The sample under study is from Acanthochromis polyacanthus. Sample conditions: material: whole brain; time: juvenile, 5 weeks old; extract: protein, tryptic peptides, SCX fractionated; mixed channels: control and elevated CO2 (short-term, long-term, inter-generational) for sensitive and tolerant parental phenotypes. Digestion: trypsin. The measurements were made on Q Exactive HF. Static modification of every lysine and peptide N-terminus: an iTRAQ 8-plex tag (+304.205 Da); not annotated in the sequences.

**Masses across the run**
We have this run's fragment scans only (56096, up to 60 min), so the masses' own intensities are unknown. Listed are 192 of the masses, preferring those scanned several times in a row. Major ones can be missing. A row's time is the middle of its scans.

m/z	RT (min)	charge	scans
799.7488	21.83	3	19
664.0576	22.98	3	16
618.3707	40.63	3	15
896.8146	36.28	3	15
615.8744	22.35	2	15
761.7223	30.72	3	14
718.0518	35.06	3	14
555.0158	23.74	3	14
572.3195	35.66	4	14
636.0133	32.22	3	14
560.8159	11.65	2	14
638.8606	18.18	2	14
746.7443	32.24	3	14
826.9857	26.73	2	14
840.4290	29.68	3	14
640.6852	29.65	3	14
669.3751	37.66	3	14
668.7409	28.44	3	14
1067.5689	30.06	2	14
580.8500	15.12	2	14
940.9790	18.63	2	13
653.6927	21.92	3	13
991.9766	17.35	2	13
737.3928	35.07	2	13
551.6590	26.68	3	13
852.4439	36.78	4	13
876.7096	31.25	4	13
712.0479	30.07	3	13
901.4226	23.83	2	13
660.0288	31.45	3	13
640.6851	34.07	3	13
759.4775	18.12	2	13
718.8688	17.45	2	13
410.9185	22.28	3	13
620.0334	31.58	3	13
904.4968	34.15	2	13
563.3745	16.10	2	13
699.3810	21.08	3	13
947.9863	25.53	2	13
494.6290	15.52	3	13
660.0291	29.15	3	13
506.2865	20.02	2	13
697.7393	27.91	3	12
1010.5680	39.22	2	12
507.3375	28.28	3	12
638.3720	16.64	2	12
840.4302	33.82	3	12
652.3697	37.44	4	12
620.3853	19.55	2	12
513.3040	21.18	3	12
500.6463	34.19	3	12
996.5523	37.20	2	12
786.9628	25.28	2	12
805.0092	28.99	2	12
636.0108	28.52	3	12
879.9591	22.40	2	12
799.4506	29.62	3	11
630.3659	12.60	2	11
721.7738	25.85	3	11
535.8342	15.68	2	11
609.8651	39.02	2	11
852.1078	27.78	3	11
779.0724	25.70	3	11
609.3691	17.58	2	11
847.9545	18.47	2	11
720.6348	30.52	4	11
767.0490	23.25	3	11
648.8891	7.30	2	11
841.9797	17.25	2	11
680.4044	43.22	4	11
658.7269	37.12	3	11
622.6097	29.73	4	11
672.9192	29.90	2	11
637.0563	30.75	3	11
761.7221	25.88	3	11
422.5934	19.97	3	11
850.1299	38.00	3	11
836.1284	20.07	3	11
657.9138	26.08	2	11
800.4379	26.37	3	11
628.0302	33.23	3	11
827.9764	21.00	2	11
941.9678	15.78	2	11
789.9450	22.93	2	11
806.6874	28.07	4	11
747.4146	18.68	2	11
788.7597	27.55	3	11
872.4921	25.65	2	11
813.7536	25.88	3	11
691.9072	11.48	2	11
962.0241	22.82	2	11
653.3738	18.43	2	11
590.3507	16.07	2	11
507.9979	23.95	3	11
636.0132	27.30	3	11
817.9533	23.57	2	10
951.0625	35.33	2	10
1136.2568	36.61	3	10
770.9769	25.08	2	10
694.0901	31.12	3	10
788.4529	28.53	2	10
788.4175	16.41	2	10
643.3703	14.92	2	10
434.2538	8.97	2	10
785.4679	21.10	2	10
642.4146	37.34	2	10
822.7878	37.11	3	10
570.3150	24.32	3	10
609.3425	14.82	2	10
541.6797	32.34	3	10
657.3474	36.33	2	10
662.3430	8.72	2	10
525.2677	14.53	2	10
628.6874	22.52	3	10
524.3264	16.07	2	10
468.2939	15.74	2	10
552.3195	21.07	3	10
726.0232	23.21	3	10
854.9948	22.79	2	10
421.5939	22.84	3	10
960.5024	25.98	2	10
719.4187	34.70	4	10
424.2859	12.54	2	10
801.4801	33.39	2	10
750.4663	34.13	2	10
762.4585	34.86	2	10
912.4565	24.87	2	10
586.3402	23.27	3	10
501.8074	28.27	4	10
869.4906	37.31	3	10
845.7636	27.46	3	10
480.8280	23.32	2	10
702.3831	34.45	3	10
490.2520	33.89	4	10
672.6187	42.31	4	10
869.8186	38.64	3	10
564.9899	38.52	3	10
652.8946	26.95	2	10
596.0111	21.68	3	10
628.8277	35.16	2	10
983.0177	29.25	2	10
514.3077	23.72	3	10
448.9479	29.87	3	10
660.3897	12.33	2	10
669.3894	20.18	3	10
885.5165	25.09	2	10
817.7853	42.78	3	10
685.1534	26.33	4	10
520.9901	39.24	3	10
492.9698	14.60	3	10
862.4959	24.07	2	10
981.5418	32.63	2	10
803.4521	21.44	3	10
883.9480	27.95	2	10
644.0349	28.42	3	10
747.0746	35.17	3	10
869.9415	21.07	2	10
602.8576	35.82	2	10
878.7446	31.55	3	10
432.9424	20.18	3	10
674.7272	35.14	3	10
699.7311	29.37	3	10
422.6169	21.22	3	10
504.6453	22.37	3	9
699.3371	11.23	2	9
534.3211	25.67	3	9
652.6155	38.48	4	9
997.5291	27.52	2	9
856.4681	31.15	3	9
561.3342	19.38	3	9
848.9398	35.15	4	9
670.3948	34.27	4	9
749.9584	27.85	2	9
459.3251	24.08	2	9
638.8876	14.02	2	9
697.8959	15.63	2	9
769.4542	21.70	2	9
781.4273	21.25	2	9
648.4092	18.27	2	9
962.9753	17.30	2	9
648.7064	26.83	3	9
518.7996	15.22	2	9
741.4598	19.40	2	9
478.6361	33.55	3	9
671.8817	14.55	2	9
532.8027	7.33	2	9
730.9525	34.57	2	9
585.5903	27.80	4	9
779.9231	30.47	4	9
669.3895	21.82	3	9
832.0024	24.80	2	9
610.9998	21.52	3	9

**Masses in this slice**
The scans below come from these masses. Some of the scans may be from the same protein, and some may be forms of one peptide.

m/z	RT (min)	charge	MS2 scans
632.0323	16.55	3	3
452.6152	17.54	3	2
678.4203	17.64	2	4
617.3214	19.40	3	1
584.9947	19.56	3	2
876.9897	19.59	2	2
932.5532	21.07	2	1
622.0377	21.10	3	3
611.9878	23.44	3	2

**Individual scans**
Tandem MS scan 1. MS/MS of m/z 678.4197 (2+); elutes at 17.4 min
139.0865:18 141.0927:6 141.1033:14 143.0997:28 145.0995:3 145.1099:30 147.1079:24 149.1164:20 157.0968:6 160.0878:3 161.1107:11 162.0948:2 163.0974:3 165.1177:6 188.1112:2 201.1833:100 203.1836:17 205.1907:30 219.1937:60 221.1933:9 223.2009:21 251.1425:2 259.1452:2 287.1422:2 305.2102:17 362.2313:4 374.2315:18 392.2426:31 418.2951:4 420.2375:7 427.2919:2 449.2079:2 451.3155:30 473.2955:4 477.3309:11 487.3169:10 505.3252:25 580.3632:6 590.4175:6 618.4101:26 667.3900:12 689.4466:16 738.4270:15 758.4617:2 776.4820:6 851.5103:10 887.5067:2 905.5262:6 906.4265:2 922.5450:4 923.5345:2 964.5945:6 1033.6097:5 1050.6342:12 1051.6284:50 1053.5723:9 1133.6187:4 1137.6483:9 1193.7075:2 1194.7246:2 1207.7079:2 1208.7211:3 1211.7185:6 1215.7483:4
Fragment ions: 392.2426 = b1, 451.3155 = y1, 618.4101 = b3, 505.3252 = b2, 305.2102 = cleaved tag, 689.4466 = b4, 738.4270 = y4, 667.3900 = y3, 477.3309 = a2, 851.5103 = y5, 487.3169 = b2-H2O, 590.4175 = a3, 905.5262 = b6, 776.4820 = b5, 964.5945 = y6, 580.3632 = y2, 887.5067 = b6-H2O, 758.4617 = b5-H2O
Interpretation: SLLASEK, probability 99%
Protein: Reticulon (A0A3Q1F6M1)

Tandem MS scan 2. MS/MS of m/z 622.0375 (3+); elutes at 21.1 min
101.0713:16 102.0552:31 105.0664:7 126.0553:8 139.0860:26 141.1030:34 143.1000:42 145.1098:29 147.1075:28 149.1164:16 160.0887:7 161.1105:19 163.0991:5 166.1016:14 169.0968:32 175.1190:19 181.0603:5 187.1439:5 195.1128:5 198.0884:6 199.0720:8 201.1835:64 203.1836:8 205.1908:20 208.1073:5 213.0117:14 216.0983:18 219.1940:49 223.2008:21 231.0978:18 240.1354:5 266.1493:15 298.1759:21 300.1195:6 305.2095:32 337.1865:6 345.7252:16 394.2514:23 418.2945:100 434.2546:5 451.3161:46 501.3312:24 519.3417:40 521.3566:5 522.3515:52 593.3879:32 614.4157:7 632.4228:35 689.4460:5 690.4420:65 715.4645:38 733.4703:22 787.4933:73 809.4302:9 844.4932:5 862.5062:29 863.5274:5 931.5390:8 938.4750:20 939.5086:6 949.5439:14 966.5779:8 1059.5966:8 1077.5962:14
Fragment ions: 418.2945 = b1, 787.4933 = y5, 690.4420 = y4, 522.3515 = y2, 451.3161 = y1, 519.3417 = b2, 715.4645 = b4-H2O, 632.4228 = b3, 141.1030 = int. PA-CO, 305.2095 = cleaved tag, 169.0968 = int. PA, 593.3879 = y3, 102.0552 = imm E, 862.5062 = b5, 501.3312 = b2-H2O, 394.2514 = y5^2+, 733.4703 = b4, 216.0983 = int. SQ, 231.0978 = int. TE, 101.0713 = imm Q, 345.7252 = y4^2+, 266.1493 = int. PPA, 949.5439 = b6, 1077.5962 = b7, 931.5390 = b6-H2O, 1059.5966 = b7-H2O, 614.4157 = b3-H2O, 337.1865 = int. PPAA, 195.1128 = int. PP, 844.4932 = b5-H2O
Interpretation: ITLTESQPPAAK, probability 99%
Protein: Reticulon (A0A3Q1F6M1)

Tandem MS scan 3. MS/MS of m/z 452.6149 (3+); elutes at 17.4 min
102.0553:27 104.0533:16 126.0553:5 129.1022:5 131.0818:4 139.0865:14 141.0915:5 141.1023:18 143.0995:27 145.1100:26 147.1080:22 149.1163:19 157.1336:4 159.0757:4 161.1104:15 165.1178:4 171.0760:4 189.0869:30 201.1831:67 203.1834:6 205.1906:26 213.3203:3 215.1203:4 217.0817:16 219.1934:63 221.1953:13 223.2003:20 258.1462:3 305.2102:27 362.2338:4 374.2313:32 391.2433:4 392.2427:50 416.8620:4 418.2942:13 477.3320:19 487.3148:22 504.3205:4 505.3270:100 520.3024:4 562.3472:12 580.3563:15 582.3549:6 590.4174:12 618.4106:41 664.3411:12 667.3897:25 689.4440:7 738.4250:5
The same neutral mass as scan 1, at another charge and at about the same time. The peaks in common include scan 1's b1, b2, b3, b4, y2, y3 and y4.
Fragment ions: 505.3270 = b2, 392.2427 = b1, 618.4106 = b3, 102.0553 = imm E, 305.2102 = cleaved tag, 667.3897 = y3, 487.3148 = b2-H2O, 477.3320 = a2, 580.3563 = y2, 590.4174 = a3, 562.3472 = y2-H2O, 689.4440 = b4, 738.4250 = y4
Interpretation: SLLASEK, probability 99%
Protein: Reticulon (A0A3Q1F6M1)

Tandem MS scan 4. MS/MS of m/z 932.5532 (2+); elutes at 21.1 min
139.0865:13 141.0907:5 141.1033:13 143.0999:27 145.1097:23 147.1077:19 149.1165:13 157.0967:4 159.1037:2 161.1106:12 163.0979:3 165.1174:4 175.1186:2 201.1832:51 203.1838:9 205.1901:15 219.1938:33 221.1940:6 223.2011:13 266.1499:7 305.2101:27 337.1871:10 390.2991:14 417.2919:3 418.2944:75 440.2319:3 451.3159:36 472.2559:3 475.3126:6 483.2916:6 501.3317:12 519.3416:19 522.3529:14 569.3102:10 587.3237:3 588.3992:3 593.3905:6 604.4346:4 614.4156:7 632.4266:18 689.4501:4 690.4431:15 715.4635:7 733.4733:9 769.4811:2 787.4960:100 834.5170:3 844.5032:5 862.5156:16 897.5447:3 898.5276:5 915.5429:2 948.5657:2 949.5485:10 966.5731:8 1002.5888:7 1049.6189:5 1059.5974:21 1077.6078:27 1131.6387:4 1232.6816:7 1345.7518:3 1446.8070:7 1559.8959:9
Same neutral mass as scan 2, at another charge and at about the same time. Shared peaks include that scan's b5, b6, b7, y1, y2, y3, y4 and y5.
Fragment ions: 787.4960 = y5, 418.2944 = b1, 451.3159 = y1, 305.2101 = cleaved tag, 1077.6078 = b7, 1059.5974 = b7-H2O, 519.3416 = b2, 632.4266 = b3, 862.5156 = b5, 690.4431 = y4, 390.2991 = a1, 522.3529 = y2, 501.3317 = b2-H2O, 949.5485 = b6, 337.1871 = int. PPAA, 733.4733 = b4, 266.1499 = int. PPA, 614.4156 = b3-H2O, 1446.8070 = y11, 1002.5888 = y7, 715.4635 = b4-H2O, 1232.6816 = y9, 593.3905 = y3, 898.5276 = y6-NH3, 844.5032 = b5-H2O, 604.4346 = a3, 1131.6387 = y8, 834.5170 = a5, 1345.7518 = y10
Interpretation: ITLTESQPPAAK, probability 99%
Protein: Reticulon (A0A3Q1F6M1)

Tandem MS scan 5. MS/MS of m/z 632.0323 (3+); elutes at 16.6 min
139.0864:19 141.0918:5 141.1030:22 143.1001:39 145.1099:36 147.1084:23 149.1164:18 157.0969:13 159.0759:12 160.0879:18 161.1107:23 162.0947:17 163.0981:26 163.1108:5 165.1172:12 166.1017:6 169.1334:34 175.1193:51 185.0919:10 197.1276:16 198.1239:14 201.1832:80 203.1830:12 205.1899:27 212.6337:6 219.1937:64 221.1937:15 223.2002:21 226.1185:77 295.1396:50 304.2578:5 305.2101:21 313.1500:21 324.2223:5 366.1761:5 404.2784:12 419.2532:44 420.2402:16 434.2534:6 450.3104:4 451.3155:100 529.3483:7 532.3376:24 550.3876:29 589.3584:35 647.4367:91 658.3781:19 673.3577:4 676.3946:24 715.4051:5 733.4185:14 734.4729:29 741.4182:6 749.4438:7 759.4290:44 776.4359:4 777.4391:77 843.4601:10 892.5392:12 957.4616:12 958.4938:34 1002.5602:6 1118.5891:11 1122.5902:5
Fragment ions: 451.3155 = y1, 647.4367 = y3, 777.4391 = b5, 295.1396 = int. PQS-H2O, 419.2532 = b1, 759.4290 = b5-H2O, 589.3584 = b3, 734.4729 = y4, 550.3876 = y2, 676.3946 = b4, 532.3376 = b2, 313.1500 = int. PQS, 305.2101 = cleaved tag, 658.3781 = b4-H2O, 892.5392 = y6, 749.4438 = a5, 1002.5602 = b7, 324.2223 = y3^2+, 673.3577 = y11-NH3^2+
Interpretation: NLGSTPQSASPVK, probability 99%
Protein: Reticulon (A0A3Q1F6M1)

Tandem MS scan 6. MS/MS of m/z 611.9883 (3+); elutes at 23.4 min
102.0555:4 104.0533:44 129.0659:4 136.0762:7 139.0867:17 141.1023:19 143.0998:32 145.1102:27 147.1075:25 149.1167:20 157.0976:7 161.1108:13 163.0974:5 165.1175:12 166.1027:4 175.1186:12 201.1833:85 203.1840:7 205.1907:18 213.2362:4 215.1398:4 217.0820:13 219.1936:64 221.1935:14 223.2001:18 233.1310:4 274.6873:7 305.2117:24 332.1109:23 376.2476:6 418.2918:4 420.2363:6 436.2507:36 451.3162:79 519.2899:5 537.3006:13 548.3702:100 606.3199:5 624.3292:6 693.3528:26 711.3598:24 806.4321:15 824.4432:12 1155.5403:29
Fragment ions: 548.3702 = y2, 451.3162 = y1, 104.0533 = imm M, 436.2507 = b1, 1155.5403 = b8, 693.3528 = b4-H2O, 711.3598 = b4, 305.2117 = cleaved tag, 806.4321 = b5-H2O, 217.0820 = int. TD, 537.3006 = b2, 824.4432 = b5, 274.6873 = y2^2+, 624.3292 = b3, 519.2899 = b2-H2O, 215.1398 = int. LT
Interpretation: MTSSLTDDMPK, probability 99%
Protein: Reticulon (A0A3Q1F6M1)

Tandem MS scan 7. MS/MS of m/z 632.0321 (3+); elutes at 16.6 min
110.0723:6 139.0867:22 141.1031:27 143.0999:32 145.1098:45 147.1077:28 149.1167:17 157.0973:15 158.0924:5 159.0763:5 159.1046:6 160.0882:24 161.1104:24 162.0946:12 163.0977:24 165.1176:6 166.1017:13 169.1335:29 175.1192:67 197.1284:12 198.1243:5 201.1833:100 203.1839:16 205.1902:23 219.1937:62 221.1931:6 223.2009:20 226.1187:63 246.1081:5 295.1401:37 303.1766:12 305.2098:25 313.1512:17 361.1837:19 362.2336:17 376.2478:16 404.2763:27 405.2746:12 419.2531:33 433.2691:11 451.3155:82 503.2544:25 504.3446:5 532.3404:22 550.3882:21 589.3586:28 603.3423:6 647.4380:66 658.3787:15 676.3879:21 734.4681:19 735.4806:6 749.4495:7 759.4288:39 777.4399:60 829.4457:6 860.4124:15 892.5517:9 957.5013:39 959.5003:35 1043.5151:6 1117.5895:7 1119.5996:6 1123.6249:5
Same precursor as scan 5 and at about the same time. The peaks in common include scan 5's b3, b4, b5, y1, y2, y3, y4 and y6.
Fragment ions: 451.3155 = y1, 647.4380 = y3, 777.4399 = b5, 759.4288 = b5-H2O, 295.1401 = int. PQS-H2O, 419.2531 = b1, 589.3586 = b3, 305.2098 = cleaved tag, 532.3404 = b2, 550.3882 = y2, 676.3879 = b4, 734.4681 = y4, 313.1512 = int. PQS, 658.3787 = b4-H2O, 892.5517 = y6, 246.1081 = int. GST, 504.3446 = a2
Interpretation: NLGSTPQSASPVK, probability 99%
Protein: Reticulon (A0A3Q1F6M1)

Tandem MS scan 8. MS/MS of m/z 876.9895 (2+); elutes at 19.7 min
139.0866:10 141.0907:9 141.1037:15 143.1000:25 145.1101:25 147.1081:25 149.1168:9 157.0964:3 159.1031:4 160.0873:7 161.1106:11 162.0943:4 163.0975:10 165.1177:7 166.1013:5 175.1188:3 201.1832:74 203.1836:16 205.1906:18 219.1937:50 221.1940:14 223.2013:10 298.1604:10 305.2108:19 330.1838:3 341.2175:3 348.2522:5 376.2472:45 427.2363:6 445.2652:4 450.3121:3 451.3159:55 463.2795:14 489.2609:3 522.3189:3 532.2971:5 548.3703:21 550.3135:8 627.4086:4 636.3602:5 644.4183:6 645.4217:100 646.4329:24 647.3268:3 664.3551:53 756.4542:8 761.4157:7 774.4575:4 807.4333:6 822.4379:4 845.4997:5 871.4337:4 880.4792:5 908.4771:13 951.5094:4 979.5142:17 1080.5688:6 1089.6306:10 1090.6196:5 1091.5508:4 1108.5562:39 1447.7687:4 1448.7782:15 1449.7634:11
Fragment ions: 645.4217 = y3, 451.3159 = y1, 664.3551 = b4, 376.2472 = b1, 1108.5562 = b8, 548.3703 = y2, 305.2108 = cleaved tag, 979.5142 = b7, 463.2795 = b2, 908.4771 = b6, 1089.6306 = y7, 756.4542 = y4-H2O, 550.3135 = b3, 761.4157 = b5, 845.4997 = y5, 532.2971 = b3-H2O, 636.3602 = a4, 880.4792 = a6, 348.2522 = a1, 774.4575 = y4, 445.2652 = b2-H2O, 627.4086 = y3-H2O, 522.3189 = a3, 647.3268 = b4-NH3
Interpretation: ASSNPFAEPPK, probability 99%
Protein: Reticulon (A0A3Q1F6M1)

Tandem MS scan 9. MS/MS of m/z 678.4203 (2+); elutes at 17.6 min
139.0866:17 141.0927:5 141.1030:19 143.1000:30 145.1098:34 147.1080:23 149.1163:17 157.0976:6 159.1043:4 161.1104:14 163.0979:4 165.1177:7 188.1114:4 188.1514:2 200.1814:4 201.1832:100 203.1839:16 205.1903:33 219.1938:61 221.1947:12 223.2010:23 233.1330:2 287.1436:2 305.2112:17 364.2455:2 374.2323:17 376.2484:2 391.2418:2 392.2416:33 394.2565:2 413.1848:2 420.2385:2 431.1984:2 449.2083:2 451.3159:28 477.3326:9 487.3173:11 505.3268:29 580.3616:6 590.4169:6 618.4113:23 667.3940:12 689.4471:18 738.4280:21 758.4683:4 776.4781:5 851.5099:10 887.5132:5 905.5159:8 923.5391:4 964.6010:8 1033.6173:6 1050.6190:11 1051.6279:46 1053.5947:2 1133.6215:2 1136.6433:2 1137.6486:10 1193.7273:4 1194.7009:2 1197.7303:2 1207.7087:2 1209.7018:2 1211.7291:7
The same precursor as scan 1 and at about the same time. The peaks in common include scan 1's b5, b6, y1, y2, y3, y4, y5 and y6.
Fragment ions: 392.2416 = b1, 505.3268 = b2, 451.3159 = y1, 618.4113 = b3, 738.4280 = y4, 689.4471 = b4, 305.2112 = cleaved tag, 667.3940 = y3, 487.3173 = b2-H2O, 851.5099 = y5, 477.3326 = a2, 905.5159 = b6, 964.6010 = y6, 590.4169 = a3, 580.3616 = y2, 776.4781 = b5, 887.5132 = b6-H2O, 758.4683 = b5-H2O, 364.2455 = a1
Interpretation: SLLASEK, probability 99%
Protein: Reticulon (A0A3Q1F6M1)

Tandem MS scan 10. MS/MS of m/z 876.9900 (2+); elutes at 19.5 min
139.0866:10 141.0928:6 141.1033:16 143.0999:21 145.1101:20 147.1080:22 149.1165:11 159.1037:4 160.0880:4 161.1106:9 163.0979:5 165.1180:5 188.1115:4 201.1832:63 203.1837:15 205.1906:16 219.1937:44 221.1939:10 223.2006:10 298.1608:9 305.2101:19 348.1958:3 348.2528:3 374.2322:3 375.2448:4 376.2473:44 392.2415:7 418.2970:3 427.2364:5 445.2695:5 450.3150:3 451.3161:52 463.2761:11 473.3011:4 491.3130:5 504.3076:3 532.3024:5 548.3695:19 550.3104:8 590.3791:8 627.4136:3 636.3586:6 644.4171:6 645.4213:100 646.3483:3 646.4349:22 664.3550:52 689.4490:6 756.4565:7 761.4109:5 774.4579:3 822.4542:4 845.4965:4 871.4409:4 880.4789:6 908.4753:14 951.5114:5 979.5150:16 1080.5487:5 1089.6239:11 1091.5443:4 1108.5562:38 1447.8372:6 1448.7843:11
Same precursor as scan 8 and at about the same time. Shared peaks include that scan's b7, b8, y1, y2, y3, y4, y5 and y7.
Fragment ions: 645.4213 = y3, 451.3161 = y1, 664.3550 = b4, 376.2473 = b1, 1108.5562 = b8, 305.2101 = cleaved tag, 548.3695 = y2, 979.5150 = b7, 908.4753 = b6, 1089.6239 = y7, 463.2761 = b2, 550.3104 = b3, 756.4565 = y4-H2O, 636.3586 = a4, 880.4789 = a6, 445.2695 = b2-H2O, 532.3024 = b3-H2O, 951.5114 = a7, 761.4109 = b5, 1091.5443 = b8-NH3, 845.4965 = y5, 627.4136 = y3-H2O, 348.2528 = a1, 646.3483 = b4-H2O, 774.4579 = y4
Interpretation: ASSNPFAEPPK, probability 99%
Protein: Reticulon (A0A3Q1F6M1)

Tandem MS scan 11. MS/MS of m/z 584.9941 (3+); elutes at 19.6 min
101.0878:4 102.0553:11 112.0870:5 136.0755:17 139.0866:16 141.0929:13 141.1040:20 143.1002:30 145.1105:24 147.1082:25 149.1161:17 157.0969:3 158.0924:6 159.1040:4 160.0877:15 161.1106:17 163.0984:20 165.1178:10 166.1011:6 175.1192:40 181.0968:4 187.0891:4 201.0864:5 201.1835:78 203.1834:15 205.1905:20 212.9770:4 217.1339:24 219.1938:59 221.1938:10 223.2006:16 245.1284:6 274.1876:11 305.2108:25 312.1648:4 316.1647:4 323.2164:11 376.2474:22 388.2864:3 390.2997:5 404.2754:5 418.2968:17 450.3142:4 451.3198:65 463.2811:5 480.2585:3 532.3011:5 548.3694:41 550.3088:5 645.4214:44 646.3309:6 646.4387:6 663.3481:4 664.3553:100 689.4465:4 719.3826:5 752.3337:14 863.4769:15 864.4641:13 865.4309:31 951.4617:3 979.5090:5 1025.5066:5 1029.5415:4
The same neutral mass as scan 8, at another charge and at about the same time. The peaks in common include that scan's b1, b2, b3, b4, b7, y1, y2 and y3.
Fragment ions: 664.3553 = b4, 451.3198 = y1, 645.4214 = y3, 548.3694 = y2, 305.2108 = cleaved tag, 376.2474 = b1, 102.0553 = imm E, 323.2164 = y3^2+, 463.2811 = b2, 550.3088 = b3, 979.5090 = b7, 532.3011 = b3-H2O, 316.1647 = int. PFA
Interpretation: ASSNPFAEPPK, probability 99%
Protein: Reticulon (A0A3Q1F6M1)

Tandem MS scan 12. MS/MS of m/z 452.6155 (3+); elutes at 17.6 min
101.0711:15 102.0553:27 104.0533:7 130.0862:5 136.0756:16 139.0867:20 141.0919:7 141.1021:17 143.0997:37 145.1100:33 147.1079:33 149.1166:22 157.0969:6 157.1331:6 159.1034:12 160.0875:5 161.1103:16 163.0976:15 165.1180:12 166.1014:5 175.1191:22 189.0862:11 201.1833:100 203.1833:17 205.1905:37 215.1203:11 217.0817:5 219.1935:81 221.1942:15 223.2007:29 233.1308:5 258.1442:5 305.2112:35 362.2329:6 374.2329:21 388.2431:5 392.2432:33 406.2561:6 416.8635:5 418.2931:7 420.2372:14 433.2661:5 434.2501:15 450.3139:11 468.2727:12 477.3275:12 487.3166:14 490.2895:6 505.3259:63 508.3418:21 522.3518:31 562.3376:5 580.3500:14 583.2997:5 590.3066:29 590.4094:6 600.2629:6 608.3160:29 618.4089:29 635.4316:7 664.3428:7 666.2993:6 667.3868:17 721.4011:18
Same neutral mass as scan 1, at another charge and at about the same time. Recurring here: that scan's b1, b2, b3, y2 and y3.
Fragment ions: 505.3259 = b2, 305.2112 = cleaved tag, 392.2432 = b1, 618.4089 = b3, 102.0553 = imm E, 721.4011 = y4-NH3, 667.3868 = y3, 487.3166 = b2-H2O, 580.3500 = y2, 477.3275 = a2, 590.4094 = a3, 562.3376 = y2-H2O
Interpretation: SLLASEK, probability 90%
Protein: Reticulon (A0A3Q1F6M1)

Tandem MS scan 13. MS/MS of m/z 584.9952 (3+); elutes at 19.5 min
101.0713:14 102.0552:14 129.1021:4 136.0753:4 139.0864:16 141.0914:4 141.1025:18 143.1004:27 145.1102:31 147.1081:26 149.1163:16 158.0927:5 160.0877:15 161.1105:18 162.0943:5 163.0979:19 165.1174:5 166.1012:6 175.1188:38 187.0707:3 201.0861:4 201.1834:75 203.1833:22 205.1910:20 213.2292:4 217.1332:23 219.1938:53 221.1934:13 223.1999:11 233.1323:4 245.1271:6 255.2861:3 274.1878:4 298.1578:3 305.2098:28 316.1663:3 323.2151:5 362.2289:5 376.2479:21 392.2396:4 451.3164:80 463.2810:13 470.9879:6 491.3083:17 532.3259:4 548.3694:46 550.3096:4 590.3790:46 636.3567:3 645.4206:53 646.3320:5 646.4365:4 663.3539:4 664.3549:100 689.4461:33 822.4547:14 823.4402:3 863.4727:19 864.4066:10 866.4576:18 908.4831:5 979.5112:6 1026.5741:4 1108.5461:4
Same neutral mass as scan 8, in a different charge state and at about the same time. Shared peaks include that scan's b3, b4, b6, b7, b8, y1, y2 and y3.
Fragment ions: 664.3549 = b4, 451.3164 = y1, 645.4206 = y3, 548.3694 = y2, 305.2098 = cleaved tag, 376.2479 = b1, 102.0552 = imm E, 463.2810 = b2, 979.5112 = b7, 323.2151 = y3^2+, 908.4831 = b6, 550.3096 = b3, 1108.5461 = b8, 316.1663 = int. PFA, 636.3567 = a4
Interpretation: ASSNPFAEPPK, probability 99%
Protein: Reticulon (A0A3Q1F6M1)

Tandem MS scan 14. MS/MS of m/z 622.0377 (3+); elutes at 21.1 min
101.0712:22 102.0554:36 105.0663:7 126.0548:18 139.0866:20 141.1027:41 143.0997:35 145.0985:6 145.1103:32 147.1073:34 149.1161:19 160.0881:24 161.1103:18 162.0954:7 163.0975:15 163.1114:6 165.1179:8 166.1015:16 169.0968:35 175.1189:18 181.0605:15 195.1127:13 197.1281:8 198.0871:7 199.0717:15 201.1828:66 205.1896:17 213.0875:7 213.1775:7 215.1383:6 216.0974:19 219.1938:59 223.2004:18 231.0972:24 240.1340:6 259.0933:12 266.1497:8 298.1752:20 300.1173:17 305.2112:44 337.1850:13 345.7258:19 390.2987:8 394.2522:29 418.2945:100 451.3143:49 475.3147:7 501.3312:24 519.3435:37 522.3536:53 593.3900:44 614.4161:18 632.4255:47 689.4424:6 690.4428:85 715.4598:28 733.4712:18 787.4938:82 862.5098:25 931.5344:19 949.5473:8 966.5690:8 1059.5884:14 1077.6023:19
The same neutral mass as scan 4, in a different charge state and at about the same time. The peaks in common include that scan's b5, b6, b7, y1, y2, y3, y4 and y5.
Fragment ions: 418.2945 = b1, 690.4428 = y4, 787.4938 = y5, 522.3536 = y2, 451.3143 = y1, 632.4255 = b3, 305.2112 = cleaved tag, 593.3900 = y3, 141.1027 = int. PA-CO, 519.3435 = b2, 102.0554 = imm E, 169.0968 = int. PA, 394.2522 = y5^2+, 715.4598 = b4-H2O, 862.5098 = b5, 501.3312 = b2-H2O, 231.0972 = int. TE, 101.0712 = imm Q, 216.0974 = int. SQ, 931.5344 = b6-H2O, 345.7258 = y4^2+, 1077.6023 = b7, 614.4161 = b3-H2O, 733.4712 = b4, 1059.5884 = b7-H2O, 337.1850 = int. PPAA, 195.1127 = int. PP, 197.1281 = int. TL-H2O, 266.1497 = int. PPA, 390.2987 = a1, 949.5473 = b6, 198.0871 = int. SQ-H2O, 213.0875 = int. TE-H2O, 215.1383 = int. TL, 240.1340 = int. PAA
Interpretation: ITLTESQPPAAK, probability 99%
Protein: Reticulon (A0A3Q1F6M1)

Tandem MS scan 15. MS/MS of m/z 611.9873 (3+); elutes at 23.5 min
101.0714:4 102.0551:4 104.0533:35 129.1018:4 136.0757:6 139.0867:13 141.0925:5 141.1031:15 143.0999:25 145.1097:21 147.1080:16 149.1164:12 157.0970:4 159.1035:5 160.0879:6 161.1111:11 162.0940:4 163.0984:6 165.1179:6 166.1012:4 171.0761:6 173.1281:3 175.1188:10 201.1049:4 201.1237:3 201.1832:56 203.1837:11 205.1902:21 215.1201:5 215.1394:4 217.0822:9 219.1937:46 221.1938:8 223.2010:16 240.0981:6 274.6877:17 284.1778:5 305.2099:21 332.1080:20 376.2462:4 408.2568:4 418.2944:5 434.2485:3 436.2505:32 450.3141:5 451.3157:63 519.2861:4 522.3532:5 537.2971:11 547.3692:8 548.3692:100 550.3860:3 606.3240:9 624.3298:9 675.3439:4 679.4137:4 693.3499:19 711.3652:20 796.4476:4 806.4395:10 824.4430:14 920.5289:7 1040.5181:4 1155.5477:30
The same precursor as scan 6 and at about the same time. Recurring here: scan 6's b2, b3, b4, b5, b8, y1, y2 and y2^2+.
Fragment ions: 548.3692 = y2, 451.3157 = y1, 104.0533 = imm M, 436.2505 = b1, 1155.5477 = b8, 305.2099 = cleaved tag, 711.3652 = b4, 332.1080 = int. TDD, 693.3499 = b4-H2O, 274.6877 = y2^2+, 824.4430 = b5, 537.2971 = b2, 806.4395 = b5-H2O, 624.3298 = b3, 217.0822 = int. TD, 606.3240 = b3-H2O, 408.2568 = a1, 1040.5181 = b7, 796.4476 = a5, 679.4137 = y3, 215.1394 = int. LT, 519.2861 = b2-H2O, 173.1281 = int. SL-CO, 201.1237 = int. SL
Interpretation: MTSSLTDDMPK, probability 99%
Protein: Reticulon (A0A3Q1F6M1)

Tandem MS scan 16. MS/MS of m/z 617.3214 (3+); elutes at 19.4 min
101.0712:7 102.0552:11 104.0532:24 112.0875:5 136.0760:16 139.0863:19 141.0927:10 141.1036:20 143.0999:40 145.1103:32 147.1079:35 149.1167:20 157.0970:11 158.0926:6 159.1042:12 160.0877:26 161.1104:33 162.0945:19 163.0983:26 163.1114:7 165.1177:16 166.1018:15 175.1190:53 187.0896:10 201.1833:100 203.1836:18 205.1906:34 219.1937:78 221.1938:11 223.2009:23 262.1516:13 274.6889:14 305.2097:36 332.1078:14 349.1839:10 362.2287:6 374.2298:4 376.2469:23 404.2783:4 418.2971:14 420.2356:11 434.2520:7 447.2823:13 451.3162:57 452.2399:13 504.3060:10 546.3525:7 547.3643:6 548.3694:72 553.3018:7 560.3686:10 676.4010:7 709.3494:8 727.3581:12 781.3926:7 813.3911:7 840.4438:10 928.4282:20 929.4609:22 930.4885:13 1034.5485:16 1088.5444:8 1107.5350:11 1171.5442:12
Compared with scan 6, the neutral mass is about 16.00 Da heavier. The peaks in common include scan 6's y1, y2 and y2^2+. Shifted by that mass: that scan's b4 to 727.3581, b5 to 840.4438, b8 to 1171.5442.
Fragment ions: 548.3694 = y2, 451.3162 = y1, 305.2097 = cleaved tag, 104.0532 = imm M, 274.6889 = y2^2+, 727.3581 = b4, 1171.5442 = b8, 840.4438 = b5, 709.3494 = b4-H2O
Interpretation: M[+15.9949]TSSLTDDMPK, probability 99%
Protein: Reticulon (A0A3Q1F6M1)

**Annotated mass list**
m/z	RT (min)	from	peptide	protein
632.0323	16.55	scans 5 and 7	NLGSTPQSASPVK	Reticulon (A0A3Q1F6M1)
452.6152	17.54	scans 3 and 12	SLLASEK	Reticulon (A0A3Q1F6M1)
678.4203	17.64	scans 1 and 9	SLLASEK	Reticulon (A0A3Q1F6M1)
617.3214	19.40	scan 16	M[+15.9949]TSSLTDDMPK	Reticulon (A0A3Q1F6M1)
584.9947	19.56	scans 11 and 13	ASSNPFAEPPK	Reticulon (A0A3Q1F6M1)
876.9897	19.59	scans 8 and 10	ASSNPFAEPPK	Reticulon (A0A3Q1F6M1)
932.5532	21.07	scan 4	ITLTESQPPAAK	Reticulon (A0A3Q1F6M1)
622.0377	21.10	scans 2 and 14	ITLTESQPPAAK	Reticulon (A0A3Q1F6M1)
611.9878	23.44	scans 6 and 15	MTSSLTDDMPK	Reticulon (A0A3Q1F6M1)

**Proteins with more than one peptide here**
- Scans 1, 2, 3, 4, 5, 6, 7, 8, 9, 10, 11, 12, 13, 14, 15 and 16: 5 peptides of Reticulon (A0A3Q1F6M1). These scans cover residues 143-160, 248-272 and 373-383 of its 735 residues.